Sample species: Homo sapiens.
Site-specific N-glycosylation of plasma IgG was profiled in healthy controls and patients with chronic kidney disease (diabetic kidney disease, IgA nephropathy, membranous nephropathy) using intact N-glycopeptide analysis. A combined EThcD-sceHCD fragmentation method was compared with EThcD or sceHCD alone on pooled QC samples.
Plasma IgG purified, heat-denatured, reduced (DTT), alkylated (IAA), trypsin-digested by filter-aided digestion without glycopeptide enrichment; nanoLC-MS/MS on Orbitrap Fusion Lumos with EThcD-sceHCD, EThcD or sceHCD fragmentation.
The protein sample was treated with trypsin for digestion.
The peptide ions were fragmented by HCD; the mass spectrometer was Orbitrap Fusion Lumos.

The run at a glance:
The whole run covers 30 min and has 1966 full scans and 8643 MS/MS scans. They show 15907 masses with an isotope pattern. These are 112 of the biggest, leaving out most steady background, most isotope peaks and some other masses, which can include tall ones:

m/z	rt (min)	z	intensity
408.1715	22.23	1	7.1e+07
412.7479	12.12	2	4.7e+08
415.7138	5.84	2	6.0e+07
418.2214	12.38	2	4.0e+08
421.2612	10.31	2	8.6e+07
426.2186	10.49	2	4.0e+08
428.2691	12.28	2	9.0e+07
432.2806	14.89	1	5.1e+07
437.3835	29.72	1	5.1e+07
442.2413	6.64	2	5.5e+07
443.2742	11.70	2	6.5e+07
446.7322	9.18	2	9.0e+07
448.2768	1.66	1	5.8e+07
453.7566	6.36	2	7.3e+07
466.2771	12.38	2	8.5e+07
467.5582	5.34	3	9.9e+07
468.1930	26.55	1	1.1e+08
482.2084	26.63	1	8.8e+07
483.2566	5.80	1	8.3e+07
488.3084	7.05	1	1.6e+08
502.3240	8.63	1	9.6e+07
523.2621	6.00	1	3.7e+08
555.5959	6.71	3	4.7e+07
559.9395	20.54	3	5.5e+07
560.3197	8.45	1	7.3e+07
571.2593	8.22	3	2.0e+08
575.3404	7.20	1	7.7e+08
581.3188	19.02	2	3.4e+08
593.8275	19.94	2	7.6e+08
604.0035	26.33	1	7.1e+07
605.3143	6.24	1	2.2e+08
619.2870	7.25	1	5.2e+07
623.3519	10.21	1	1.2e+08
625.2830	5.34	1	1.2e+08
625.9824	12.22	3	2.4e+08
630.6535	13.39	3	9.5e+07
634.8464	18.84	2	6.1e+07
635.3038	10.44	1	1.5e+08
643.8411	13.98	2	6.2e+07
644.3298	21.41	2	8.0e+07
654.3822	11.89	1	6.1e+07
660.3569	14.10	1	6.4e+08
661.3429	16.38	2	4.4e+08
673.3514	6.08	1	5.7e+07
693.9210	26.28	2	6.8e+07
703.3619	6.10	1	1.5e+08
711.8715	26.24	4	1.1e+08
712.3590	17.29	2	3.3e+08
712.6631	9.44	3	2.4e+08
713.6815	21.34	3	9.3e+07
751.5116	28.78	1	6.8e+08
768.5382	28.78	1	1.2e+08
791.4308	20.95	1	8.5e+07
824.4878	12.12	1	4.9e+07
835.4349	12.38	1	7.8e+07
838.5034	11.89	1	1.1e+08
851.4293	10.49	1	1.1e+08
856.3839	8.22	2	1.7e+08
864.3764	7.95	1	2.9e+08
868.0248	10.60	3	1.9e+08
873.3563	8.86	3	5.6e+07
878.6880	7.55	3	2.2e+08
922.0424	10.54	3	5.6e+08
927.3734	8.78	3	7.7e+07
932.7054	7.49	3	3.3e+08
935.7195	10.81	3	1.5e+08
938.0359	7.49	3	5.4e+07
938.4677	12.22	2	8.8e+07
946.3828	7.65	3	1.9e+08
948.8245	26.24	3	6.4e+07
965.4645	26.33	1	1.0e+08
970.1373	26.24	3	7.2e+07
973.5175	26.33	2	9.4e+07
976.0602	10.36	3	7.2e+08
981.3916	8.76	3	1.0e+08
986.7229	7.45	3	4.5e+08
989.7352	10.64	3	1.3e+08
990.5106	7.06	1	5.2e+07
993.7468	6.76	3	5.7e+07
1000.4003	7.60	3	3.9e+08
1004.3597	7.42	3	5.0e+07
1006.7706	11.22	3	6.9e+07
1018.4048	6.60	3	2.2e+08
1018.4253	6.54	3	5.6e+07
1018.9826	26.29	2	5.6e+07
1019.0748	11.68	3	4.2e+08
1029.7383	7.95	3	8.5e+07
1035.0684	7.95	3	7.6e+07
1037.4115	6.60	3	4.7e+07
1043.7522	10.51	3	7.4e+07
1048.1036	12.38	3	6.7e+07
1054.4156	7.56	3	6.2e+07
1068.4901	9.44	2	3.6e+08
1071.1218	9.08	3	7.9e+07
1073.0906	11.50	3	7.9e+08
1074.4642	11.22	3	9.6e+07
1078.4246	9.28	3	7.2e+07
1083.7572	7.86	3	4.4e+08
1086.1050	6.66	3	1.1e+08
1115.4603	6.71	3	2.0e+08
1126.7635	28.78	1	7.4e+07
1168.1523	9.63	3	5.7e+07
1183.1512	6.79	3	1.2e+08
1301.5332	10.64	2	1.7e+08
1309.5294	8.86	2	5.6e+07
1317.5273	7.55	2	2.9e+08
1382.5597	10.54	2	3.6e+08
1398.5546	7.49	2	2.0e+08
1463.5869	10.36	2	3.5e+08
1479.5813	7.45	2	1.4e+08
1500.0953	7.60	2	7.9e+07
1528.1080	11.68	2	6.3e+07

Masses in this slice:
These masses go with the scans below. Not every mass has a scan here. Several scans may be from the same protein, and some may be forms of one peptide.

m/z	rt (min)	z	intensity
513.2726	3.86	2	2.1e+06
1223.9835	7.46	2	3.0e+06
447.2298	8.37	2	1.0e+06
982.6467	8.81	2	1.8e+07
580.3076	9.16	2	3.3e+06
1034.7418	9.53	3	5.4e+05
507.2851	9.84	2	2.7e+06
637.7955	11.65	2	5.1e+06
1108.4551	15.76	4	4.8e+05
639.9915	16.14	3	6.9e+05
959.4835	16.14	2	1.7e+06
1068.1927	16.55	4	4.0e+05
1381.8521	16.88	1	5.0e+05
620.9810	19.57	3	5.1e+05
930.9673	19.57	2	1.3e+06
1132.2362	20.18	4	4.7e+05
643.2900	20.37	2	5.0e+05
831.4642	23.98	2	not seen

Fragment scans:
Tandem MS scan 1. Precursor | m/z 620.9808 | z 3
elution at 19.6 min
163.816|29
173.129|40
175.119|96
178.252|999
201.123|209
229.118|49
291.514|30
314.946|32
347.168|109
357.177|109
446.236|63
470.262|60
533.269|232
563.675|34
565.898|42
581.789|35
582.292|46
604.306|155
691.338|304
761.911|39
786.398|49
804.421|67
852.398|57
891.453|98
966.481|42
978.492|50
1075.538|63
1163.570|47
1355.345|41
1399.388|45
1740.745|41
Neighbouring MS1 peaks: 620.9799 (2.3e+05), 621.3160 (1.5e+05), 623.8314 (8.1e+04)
Peptide: DIQLTQSPSSLSASVGDR
Match probability: 99%
Fragment assignments:
175.119: y1
201.123: a2
229.118: b2
347.168: y3
357.177: b3
446.236: y4
470.262: b4
533.269: y5
581.789: y12++
582.292: y12++ isotope
604.306: y6
691.338: y7
786.398: b7
804.421: y8
891.453: y9
978.492: y10
1075.538: y11

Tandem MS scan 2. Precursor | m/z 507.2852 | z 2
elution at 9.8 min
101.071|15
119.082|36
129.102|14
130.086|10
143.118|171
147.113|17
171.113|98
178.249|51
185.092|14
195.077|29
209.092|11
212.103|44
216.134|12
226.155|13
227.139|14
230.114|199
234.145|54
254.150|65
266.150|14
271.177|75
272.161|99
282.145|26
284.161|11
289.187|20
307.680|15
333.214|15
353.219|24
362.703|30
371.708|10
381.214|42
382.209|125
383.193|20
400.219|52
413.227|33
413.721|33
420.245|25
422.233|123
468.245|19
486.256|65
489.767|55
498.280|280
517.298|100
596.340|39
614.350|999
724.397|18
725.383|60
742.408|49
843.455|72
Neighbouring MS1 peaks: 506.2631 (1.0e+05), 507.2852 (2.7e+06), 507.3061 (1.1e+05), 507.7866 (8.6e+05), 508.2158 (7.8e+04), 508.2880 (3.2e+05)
Peptide: GLTQPPSVSK
Match probability: 99%
Fragment assignments:
101.071: immonium Q
129.102: y1-H2O
130.086: y1-NH3
143.118: a2
147.113: y1
171.113: b2
185.092: internal PS
212.103: internal TQ-H2O
216.134: y2-H2O
230.114: internal TQ
234.145: y2
254.150: b3-H2O
266.150: internal PSV-H2O
272.161: b3
282.145: internal PPS
284.161: internal PSV
307.680: y6++
333.214: y3
362.703: y7-H2O++
371.708: y7++
381.214: internal PPSV
382.209: b4-H2O
383.193: b4-NH3
400.219: b4
413.227: y8-H2O++
413.721: y8-NH3++
420.245: y4
422.233: y8++
468.245: internal PPSVS
498.280: p-H2O++
517.298: y5
596.340: y6-H2O
614.350: y6
724.397: y7-H2O
725.383: y7-NH3
742.408: y7
843.455: y8

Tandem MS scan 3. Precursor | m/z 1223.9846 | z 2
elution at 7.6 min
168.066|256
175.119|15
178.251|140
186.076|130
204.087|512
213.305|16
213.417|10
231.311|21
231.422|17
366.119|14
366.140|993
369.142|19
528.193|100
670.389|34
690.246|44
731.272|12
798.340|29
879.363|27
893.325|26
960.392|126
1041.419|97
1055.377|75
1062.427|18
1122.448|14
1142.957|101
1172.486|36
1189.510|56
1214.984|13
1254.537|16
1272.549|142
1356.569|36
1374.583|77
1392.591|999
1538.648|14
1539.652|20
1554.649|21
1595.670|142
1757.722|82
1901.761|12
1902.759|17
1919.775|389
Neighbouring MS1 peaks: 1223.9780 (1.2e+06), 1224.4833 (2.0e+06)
Peptide: unidentified

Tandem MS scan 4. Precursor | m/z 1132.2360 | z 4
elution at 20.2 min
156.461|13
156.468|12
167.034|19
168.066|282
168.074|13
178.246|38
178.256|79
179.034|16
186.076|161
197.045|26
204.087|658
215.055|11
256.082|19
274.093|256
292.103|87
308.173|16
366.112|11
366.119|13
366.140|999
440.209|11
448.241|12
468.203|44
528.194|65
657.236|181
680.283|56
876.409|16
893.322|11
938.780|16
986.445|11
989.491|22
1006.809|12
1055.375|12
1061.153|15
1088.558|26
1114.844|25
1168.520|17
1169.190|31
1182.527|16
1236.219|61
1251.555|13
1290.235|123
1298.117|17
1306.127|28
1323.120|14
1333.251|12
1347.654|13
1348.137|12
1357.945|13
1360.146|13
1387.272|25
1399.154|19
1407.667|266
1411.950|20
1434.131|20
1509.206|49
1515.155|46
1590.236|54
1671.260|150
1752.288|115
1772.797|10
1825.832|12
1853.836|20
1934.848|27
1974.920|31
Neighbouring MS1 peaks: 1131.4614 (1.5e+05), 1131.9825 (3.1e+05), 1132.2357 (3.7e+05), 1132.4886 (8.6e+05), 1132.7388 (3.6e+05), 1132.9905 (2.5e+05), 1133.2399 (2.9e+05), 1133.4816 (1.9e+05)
Peptide: LGHC(cam)PDPVLVNGEFSSSGPVN(HexNAc4Hex5NeuAc1)VSDK as its M+1 isotope
Match probability: 90%
Fragment assignments:
168.066: oxonium HexNAc-2H2O
186.076: oxonium HexNAc-H2O
204.087: oxonium HexNAc
274.093: oxonium NeuAc-H2O
292.103: oxonium NeuAc
308.173: b3
366.140: oxonium HexHexNAc
440.209: a4
448.241: y4
468.203: b4
528.194: oxonium Hex2HexNAc
657.236: oxonium HexHexNAcNeuAc
680.283: b6
876.409: b8
938.780: Y1+++
989.491: b9
1088.558: b10
1168.520: Y5+++
1306.127: Y0++
1407.667: Y1++
1509.206: Y2++
1590.236: Y3++
1671.260: Y4++
1752.288: Y5++
1853.836: b18

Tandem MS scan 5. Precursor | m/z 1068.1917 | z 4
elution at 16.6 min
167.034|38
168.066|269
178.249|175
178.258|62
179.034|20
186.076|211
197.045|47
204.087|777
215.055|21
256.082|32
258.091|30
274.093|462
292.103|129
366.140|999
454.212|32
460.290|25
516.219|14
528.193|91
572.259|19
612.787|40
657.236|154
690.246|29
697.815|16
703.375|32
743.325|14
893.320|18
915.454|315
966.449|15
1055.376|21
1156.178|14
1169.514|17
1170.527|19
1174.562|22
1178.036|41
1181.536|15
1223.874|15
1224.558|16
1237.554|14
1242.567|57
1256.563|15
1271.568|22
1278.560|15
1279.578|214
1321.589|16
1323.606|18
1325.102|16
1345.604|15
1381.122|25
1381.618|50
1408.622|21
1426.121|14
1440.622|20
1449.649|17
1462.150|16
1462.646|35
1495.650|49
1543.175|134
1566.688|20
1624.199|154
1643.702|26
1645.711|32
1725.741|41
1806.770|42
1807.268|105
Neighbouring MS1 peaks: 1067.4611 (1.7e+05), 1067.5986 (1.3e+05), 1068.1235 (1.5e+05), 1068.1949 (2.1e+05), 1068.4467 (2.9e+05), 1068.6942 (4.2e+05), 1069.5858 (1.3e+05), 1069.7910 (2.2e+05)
Peptide: GLTFQQN(HexNAc4Hex5NeuAc1)ASSM(ox)C(cam)VPDQDTAIR as its M+1 isotope
Match probability: 90%
Fragment assignments:
168.066: oxonium HexNAc-2H2O
186.076: oxonium HexNAc-H2O
204.087: oxonium HexNAc
274.093: oxonium NeuAc-H2O
292.103: oxonium NeuAc
366.140: oxonium HexHexNAc
460.290: y4
528.193: oxonium Hex2HexNAc
657.236: oxonium HexHexNAcNeuAc
703.375: y6
915.454: y8
1174.562: y10
1178.036: Y0++
1181.536: b11
1279.578: Y1++
1321.589: y11
1381.122: Y2++
1381.618: Y2++ isotope
1408.622: y12
1440.622: b13
1462.150: Y3++
1462.646: Y3++ isotope
1495.650: y13
1543.175: Y4++
1566.688: y14
1624.199: Y5++

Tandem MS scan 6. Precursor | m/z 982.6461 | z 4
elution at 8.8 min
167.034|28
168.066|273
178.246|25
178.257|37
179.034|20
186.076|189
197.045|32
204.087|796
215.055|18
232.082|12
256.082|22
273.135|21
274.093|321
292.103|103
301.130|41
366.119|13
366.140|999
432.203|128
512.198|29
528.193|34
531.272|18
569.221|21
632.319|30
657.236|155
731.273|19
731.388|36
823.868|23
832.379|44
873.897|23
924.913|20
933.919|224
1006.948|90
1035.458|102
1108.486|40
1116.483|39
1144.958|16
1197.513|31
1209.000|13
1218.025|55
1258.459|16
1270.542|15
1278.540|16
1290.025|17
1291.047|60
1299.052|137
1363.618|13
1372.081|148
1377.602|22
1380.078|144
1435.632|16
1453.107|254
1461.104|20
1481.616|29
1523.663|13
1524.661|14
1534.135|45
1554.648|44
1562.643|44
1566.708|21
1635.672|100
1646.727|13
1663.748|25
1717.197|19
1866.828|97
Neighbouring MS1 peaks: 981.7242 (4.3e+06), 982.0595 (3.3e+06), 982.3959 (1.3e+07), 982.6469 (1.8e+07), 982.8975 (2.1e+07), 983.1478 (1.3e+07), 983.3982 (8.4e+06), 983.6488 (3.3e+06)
Peptide: HYTN(HexNAc5Hex5Fuc1NeuAc1)SSQDVTVPC(cam)R as its M+1 isotope
Match probability: 90%
Fragment assignments:
168.066: oxonium HexNAc-2H2O
186.076: oxonium HexNAc-H2O
204.087: oxonium HexNAc
273.135: a2
274.093: oxonium NeuAc-H2O
292.103: oxonium NeuAc
301.130: b2
366.140: oxonium HexHexNAc
432.203: y3
512.198: oxonium HexHexNAcFuc
528.193: oxonium Hex2HexNAc
531.272: y4
632.319: y5
657.236: oxonium HexHexNAcNeuAc
731.388: y6
832.379: Y0++
933.919: Y1++
1006.948: Y1+Fuc++
1035.458: Y2++
1108.486: Y2+Fuc++
1116.483: Y3++
1197.513: Y4++
1278.540: Y5++
1363.618: y12
1663.748: Y0
1866.828: Y1

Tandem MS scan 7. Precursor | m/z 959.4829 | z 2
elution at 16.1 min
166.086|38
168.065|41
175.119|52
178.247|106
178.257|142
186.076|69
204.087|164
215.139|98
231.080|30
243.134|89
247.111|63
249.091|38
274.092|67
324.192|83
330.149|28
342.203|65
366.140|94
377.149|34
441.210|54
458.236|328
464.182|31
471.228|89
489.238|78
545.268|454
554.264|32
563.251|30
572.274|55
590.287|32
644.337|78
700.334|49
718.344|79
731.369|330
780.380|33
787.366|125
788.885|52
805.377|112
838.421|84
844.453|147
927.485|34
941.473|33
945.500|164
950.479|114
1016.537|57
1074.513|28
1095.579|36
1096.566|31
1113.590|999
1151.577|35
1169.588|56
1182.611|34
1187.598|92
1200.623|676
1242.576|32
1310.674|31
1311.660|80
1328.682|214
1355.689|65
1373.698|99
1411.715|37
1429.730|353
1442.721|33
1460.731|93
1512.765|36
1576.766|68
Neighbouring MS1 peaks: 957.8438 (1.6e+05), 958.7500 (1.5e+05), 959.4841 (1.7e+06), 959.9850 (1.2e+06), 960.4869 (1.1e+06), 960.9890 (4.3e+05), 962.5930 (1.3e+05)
Peptide: EIVM(ox)TQSPATLSVSPGER
Match probability: 99%
Fragment assignments:
175.119: y1
215.139: a2
231.080: internal M(ox)T-H2O
243.134: b2
247.111: internal VM(ox)
249.091: internal M(ox)T
324.192: b3-H2O
342.203: b3
377.149: internal M(ox)TQ
441.210: y4-NH3
458.236: y4
464.182: internal M(ox)TQS
471.228: b4-H2O
489.238: b4
545.268: y5
572.274: b5-H2O
590.287: b5
644.337: y6
700.334: b6-H2O
718.344: b6
731.369: y7
780.380: y15-NH3++
787.366: b7-H2O
788.885: y15++
805.377: b7
838.421: y16++
844.453: y8
927.485: y9-H2O
945.500: y9
950.479: p-H2O++
1016.537: y10
1074.513: b10
1095.579: y11-H2O
1096.566: y11-NH3
1113.590: y11
1169.588: b11-H2O
1182.611: y12-H2O
1187.598: b11
1200.623: y12
1310.674: y13-H2O
1311.660: y13-NH3
1328.682: y13
1355.689: b13-H2O
1373.698: b13
1411.715: y14-H2O
1429.730: y14
1442.721: b14-H2O
1460.731: b14
1512.765: y15-CH4SO
1576.766: y15

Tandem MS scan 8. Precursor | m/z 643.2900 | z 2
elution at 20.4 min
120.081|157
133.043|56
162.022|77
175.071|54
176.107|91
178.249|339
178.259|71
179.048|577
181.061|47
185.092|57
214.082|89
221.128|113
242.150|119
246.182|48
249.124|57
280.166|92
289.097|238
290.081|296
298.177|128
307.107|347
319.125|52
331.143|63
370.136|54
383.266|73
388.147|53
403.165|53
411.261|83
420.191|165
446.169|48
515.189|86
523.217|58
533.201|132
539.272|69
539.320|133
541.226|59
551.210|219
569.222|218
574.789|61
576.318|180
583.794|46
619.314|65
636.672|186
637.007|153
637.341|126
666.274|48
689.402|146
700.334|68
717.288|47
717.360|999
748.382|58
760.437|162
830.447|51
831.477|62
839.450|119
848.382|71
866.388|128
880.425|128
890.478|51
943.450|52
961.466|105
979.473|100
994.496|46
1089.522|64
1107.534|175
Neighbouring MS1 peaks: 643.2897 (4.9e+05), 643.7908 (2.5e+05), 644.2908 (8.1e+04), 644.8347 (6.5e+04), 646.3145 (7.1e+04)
Peptide: SSGSSYPSLLQC(cam)
Match probability: 99%
Fragment assignments:
133.043: immonium C(cam)
175.071: b2
179.048: y1
185.092: internal PS
214.082: b3-H2O
242.150: internal LQ
280.166: internal PSL-H2O
289.097: y2-H2O
290.081: y2-NH3
298.177: internal PSL
307.107: y2
319.125: b4
388.147: b5-H2O
403.165: y3-NH3
411.261: internal PSLL
420.191: y3
539.320: internal PSLLQ
541.226: a6
551.210: b6-H2O
569.222: b6
666.274: b7
700.334: y6-NH3
717.360: y6
848.382: b9-H2O
866.388: b9
880.425: y7
961.466: b10-H2O
979.473: b10
1089.522: b11-H2O
1107.534: b11

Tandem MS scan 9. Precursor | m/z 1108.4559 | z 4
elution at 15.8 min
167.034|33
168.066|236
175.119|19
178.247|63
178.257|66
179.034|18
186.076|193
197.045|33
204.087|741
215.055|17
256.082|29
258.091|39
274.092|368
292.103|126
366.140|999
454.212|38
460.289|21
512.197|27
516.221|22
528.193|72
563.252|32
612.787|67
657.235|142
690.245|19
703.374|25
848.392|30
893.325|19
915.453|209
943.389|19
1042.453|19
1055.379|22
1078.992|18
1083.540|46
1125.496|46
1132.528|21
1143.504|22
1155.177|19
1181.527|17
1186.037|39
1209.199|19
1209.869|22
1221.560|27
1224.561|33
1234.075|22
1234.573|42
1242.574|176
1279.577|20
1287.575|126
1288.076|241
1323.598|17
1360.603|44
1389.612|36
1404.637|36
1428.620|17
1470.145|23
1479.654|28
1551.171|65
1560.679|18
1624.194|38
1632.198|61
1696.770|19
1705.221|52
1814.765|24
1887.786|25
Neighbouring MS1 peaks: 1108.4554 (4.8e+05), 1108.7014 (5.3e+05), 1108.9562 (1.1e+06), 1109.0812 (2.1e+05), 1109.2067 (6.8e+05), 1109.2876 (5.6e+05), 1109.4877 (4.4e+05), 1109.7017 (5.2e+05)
Peptide: GLTFQQNASSM(ox)C(cam)VPDQDTAIR carrying about 2076 Da of N-glycan of unsettled composition
Match probability: 90%
Fragment assignments:
168.066: oxonium HexNAc-2H2O
175.119: y1
186.076: oxonium HexNAc-H2O
204.087: oxonium HexNAc
274.092: oxonium NeuAc-H2O
292.103: oxonium NeuAc
366.140: oxonium HexHexNAc
460.289: y4
528.193: oxonium Hex2HexNAc
657.235: oxonium HexHexNAcNeuAc
703.374: y6
915.453: y8
1181.527: b11
1279.577: Y1++
1624.194: Y5++

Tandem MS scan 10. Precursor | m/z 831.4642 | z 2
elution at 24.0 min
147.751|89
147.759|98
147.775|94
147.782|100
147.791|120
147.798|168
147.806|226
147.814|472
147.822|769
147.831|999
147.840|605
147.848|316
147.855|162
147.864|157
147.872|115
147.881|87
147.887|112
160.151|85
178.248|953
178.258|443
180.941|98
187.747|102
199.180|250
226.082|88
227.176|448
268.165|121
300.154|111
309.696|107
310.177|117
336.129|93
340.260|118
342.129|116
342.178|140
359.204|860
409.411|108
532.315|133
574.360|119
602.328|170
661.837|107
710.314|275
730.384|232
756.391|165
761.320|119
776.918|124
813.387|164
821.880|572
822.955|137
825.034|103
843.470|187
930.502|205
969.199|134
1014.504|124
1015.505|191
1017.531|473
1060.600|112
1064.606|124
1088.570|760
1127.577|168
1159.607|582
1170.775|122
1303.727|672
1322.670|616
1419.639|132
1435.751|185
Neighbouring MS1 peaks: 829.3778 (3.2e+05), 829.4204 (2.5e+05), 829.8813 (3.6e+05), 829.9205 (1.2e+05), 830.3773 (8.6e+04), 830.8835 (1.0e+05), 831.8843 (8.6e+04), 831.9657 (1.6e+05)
Peptide: LLIYAASSLQSGVPSR
Match probability: 99%
Fragment assignments:
199.180: a2
227.176: b2
340.260: b3
342.178: y3-NH3
359.204: y3
574.360: b5
602.328: y6
661.837: y13++
730.384: y7
822.955: p-NH3++
843.470: y8
930.502: y9
1017.531: y10
1060.600: b10
1088.570: y11
1159.607: y12
1303.727: b13
1322.670: y13
1435.751: y14

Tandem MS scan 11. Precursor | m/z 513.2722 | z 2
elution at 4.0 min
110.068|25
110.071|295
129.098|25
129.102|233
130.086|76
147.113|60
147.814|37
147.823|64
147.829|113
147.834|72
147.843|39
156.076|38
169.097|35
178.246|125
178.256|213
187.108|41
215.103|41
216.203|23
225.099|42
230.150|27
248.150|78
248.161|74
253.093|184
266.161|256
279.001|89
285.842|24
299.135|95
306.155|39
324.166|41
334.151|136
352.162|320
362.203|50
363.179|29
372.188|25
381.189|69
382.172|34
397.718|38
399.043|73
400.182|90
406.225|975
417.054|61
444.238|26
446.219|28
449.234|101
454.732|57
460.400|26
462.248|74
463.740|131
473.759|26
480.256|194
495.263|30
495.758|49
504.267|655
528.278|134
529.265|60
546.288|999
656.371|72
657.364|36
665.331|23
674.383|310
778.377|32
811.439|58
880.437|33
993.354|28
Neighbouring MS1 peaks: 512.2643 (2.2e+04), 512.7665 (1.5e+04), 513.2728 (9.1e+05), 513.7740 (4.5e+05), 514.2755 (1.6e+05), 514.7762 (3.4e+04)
Peptide: VDHKPSNTK
Match probability: 99%
Fragment assignments:
110.071: immonium H
129.102: y1-H2O
130.086: y1-NH3
147.113: y1
187.108: a2
215.103: b2
225.099: internal DH-CO
230.150: y2-H2O
248.161: y2
253.093: internal DH
266.161: internal HK
299.135: internal PSN
324.166: a3
334.151: b3-H2O
352.162: b3
362.203: y3
381.189: internal DHK
400.182: internal PSNT
406.225: y7++
449.234: y4
454.732: y8-H2O++
462.248: b4-H2O
463.740: y8++
480.256: b4
504.267: p-H2O++
528.278: y5-H2O
529.265: y5-NH3
546.288: y5
656.371: y6-H2O
674.383: y6
778.377: b7
811.439: y7

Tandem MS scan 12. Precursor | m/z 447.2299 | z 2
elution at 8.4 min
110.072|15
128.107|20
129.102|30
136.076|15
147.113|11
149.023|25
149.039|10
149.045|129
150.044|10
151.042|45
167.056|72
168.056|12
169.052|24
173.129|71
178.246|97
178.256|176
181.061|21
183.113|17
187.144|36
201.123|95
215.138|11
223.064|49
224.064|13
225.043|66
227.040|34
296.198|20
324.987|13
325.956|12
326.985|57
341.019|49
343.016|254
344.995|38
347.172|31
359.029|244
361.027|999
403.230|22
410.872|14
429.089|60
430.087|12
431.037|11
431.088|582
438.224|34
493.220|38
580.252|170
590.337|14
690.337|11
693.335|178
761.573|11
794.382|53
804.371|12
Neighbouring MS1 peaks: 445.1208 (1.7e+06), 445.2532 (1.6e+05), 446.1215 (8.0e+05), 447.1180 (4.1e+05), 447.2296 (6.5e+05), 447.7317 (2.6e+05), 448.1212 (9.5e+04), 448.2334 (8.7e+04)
Peptide: VTLSC(cam)RAS
Match probability: 70%
Not ruled out: VTISC(cam)RAS (confidence 30%)
Fragment assignments (top candidate):
173.129: a2
183.113: b2-H2O
201.123: b2
296.198: b3-H2O
347.172: y6++
438.224: p-H2O++
493.220: y4
580.252: y5
693.335: y6
794.382: y7

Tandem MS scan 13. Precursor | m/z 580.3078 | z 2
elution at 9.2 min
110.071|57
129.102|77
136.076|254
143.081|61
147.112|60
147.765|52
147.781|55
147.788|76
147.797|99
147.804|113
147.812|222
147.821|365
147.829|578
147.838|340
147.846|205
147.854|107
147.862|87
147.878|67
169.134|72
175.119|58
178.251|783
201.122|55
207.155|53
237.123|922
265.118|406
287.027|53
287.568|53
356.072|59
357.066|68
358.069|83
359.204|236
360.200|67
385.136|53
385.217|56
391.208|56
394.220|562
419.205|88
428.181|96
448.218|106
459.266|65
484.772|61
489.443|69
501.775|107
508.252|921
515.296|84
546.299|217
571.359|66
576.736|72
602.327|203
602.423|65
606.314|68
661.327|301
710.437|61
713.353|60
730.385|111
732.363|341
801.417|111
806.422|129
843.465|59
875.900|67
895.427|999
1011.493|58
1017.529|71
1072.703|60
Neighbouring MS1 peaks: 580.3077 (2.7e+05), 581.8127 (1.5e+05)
Against scan 10, this peptide measures about 502.31 Da lighter. Recurring here: scan 10's y3, y6, y7, y8 and y10. Moved by the same mass: scan 10's b13 to 801.417 (b9 here).
Peptide: AASSLQSGVPSR
Match probability: 90%
Fragment assignments:
143.081: b2
175.119: y1
359.204: y3
515.296: y5
602.327: y6
713.353: y7-NH3
730.385: y7
801.417: b9
843.465: y8
1017.529: y10

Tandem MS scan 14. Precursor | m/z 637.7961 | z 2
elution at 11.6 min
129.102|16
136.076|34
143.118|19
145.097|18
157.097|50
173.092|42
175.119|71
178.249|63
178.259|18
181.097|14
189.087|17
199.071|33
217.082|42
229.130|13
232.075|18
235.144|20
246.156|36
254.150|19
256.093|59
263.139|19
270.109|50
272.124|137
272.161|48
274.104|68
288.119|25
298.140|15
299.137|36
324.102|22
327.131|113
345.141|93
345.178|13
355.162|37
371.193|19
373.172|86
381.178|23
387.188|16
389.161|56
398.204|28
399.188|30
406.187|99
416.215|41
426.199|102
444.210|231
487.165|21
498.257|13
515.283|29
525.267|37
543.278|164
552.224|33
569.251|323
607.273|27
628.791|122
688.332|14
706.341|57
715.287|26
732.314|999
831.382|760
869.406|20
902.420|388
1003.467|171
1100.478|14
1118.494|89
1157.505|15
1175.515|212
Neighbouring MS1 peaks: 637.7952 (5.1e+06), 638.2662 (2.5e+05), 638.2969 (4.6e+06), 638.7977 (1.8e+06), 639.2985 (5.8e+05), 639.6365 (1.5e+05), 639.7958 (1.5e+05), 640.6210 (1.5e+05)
Peptide: AE(me)GTAVYYC(cam)AR
Match probability: 85%
Fragment assignments:
136.076: immonium Y
145.097: internal TA-CO
173.092: internal TA
175.119: y1
229.130: y2-NH3
232.075: internal C(cam)A
235.144: internal VY-CO
246.156: y2
254.150: internal TAV-H2O
263.139: internal VY
272.124: b3
272.161: internal TAV
324.102: internal YC(cam)
345.178: a4
355.162: b4-H2O
373.172: b4
389.161: y3-NH3
406.187: y3
416.215: a5
426.199: b5-H2O
444.210: b5
487.165: internal YYC(cam)
515.283: a6
525.267: b6-H2O
543.278: b6
552.224: y4-NH3
569.251: y4
628.791: p-H2O++
688.332: b7-H2O
706.341: b7
715.287: y5-NH3
732.314: y5
831.382: y6
869.406: b8
902.420: y7
1003.467: y8
1100.478: b10

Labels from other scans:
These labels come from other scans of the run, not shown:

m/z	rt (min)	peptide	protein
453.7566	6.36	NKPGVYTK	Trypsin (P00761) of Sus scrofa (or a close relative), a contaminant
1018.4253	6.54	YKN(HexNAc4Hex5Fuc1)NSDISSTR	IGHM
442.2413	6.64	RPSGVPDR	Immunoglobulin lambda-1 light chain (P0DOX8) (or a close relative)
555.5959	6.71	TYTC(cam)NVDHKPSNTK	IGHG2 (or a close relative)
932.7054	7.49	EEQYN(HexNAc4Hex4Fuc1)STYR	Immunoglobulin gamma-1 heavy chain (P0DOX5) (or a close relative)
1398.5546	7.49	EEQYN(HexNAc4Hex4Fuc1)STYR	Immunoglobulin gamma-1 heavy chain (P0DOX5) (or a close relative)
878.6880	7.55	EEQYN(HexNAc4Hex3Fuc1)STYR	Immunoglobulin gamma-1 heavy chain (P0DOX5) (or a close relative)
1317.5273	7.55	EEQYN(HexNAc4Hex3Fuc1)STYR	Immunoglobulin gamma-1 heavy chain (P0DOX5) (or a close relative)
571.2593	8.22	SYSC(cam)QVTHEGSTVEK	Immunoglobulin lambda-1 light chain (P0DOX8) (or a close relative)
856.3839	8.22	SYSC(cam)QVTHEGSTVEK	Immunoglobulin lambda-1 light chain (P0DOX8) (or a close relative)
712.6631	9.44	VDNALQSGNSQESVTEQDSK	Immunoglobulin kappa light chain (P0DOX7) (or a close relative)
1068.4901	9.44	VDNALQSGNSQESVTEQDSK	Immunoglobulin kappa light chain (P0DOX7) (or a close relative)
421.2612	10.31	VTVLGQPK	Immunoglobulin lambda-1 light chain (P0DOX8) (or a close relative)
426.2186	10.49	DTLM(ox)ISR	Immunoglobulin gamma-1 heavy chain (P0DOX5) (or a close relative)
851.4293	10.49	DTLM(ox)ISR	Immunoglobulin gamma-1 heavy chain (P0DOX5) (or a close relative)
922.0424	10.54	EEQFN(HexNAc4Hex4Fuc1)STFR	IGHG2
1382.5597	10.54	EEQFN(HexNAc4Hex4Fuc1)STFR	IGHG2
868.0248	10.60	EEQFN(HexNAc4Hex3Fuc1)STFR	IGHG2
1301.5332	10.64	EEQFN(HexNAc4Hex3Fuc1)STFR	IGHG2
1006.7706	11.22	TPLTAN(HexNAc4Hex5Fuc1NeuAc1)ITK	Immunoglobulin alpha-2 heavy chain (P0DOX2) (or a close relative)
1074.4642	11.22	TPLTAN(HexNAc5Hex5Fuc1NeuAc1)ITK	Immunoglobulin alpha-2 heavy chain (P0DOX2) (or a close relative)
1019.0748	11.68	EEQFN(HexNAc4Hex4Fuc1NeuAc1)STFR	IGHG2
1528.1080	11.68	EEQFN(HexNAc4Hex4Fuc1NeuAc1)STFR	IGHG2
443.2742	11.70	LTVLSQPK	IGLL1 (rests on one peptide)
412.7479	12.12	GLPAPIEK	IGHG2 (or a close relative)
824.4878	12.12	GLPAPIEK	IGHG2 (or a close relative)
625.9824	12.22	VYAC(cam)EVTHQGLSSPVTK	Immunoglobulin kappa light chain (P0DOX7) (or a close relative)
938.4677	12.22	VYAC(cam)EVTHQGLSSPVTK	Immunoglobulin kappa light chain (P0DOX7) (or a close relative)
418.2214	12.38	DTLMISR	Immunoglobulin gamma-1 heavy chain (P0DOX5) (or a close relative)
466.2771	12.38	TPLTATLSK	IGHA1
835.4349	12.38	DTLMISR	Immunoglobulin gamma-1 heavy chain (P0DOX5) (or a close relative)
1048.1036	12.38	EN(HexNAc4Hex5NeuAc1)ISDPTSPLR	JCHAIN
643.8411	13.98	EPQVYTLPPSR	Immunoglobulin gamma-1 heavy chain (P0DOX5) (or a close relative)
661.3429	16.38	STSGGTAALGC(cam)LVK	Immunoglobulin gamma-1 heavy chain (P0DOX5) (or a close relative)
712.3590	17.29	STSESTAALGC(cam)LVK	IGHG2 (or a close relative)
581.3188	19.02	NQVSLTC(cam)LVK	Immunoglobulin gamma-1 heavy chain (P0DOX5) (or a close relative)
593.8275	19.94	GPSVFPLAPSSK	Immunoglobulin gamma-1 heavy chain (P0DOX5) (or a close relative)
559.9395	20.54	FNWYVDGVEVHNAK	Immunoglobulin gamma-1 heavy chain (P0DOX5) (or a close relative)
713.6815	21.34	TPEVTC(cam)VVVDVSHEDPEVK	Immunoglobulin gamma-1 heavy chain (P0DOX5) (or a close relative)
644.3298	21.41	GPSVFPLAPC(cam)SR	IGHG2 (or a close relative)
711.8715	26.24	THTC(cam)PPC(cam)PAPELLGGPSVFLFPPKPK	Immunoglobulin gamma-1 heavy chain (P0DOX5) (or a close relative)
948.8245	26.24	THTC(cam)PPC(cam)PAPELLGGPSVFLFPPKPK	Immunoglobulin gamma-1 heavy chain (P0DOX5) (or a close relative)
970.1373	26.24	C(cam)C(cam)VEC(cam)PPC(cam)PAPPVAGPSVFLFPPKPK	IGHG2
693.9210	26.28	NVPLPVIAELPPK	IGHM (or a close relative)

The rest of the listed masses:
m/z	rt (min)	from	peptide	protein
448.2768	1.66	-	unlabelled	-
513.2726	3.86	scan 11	VDHKPSNTK	IGHG2 (or a close relative)
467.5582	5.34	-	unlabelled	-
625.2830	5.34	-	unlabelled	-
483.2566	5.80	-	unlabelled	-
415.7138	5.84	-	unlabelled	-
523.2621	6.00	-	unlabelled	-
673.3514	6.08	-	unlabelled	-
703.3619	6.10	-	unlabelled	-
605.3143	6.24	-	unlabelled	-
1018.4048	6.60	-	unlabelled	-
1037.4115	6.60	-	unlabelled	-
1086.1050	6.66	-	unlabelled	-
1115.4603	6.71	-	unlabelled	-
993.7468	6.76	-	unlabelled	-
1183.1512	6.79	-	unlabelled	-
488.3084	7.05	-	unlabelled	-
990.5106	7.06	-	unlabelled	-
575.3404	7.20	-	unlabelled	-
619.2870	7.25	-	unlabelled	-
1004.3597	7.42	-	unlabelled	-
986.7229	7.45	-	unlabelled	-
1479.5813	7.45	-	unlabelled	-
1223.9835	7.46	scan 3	unlabelled	-
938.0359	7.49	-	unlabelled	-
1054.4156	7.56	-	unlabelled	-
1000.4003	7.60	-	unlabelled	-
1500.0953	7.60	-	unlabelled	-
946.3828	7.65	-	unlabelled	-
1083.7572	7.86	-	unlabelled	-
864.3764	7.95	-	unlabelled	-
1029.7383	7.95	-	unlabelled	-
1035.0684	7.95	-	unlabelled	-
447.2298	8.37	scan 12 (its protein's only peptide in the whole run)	VTLSC(cam)RAS (I or L uncertain)	IGKV3-7 (rests on one peptide)
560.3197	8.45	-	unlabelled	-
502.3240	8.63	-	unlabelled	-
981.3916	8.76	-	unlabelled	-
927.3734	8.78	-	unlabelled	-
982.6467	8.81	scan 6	HYTN(HexNAc5Hex5Fuc1NeuAc1)SSQDVTVPC(cam)R as its M+1 isotope	Immunoglobulin alpha-2 heavy chain (P0DOX2) (or a close relative)
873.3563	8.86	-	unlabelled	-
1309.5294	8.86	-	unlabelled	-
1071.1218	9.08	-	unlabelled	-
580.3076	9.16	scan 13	AASSLQSGVPSR	IGKV1-39 (or a close relative)
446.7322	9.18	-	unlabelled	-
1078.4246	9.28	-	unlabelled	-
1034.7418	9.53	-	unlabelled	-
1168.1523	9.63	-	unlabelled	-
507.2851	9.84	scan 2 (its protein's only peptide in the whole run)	GLTQPPSVSK	IGLV10-54 (rests on one peptide)
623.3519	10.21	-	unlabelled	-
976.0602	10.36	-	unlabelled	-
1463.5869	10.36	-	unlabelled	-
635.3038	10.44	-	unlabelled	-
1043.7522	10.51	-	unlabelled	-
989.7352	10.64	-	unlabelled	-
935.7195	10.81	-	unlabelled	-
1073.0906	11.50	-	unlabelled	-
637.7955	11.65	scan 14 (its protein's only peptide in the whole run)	AE(me)GTAVYYC(cam)AR	IGHV3-38 (rests on one peptide)
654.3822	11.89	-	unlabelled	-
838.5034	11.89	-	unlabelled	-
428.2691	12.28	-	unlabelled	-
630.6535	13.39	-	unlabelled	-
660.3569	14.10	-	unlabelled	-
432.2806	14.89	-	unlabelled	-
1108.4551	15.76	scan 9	GLTFQQNASSM(ox)C(cam)VPDQDTAIR with an N-glycan of about 2076 Da, composition not settled	IGHM (or a close relative)
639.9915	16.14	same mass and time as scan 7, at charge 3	EIVM(ox)TQSPATLSVSPGER	IGKV3D-15 (or a close relative)
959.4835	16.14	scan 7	EIVM(ox)TQSPATLSVSPGER	IGKV3D-15 (or a close relative)
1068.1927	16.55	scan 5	GLTFQQN(HexNAc4Hex5NeuAc1)ASSM(ox)C(cam)VPDQDTAIR as its M+1 isotope	IGHM (or a close relative)
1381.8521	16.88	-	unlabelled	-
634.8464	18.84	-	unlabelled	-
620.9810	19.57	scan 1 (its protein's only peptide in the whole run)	DIQLTQSPSSLSASVGDR	IGKV1-37 (rests on one peptide)
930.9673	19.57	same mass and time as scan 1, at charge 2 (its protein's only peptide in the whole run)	DIQLTQSPSSLSASVGDR	IGKV1-37 (rests on one peptide)
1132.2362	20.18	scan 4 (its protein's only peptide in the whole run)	LGHC(cam)PDPVLVNGEFSSSGPVN(HexNAc4Hex5NeuAc1)VSDK as its M+1 isotope	C4BPB (rests on one peptide)
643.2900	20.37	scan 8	SSGSSYPSLLQC(cam)	Trypsin (P00761) of Sus scrofa, a contaminant
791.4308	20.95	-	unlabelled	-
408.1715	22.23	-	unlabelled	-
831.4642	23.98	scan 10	LLIYAASSLQSGVPSR	IGKV1-39 (or a close relative)
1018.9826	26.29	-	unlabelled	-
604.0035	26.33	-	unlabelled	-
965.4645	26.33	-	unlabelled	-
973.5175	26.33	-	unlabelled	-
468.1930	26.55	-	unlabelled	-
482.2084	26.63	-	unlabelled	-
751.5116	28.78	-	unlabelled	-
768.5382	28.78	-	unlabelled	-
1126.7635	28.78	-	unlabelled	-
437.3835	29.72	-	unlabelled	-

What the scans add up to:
- Scans 10 and 13: 2 peptides of Immunoglobulin kappa variable 1-39 (IGKV1-39, P01597). These scans cover residues 68-83 of its 117 residues. Each could also come from a close relative.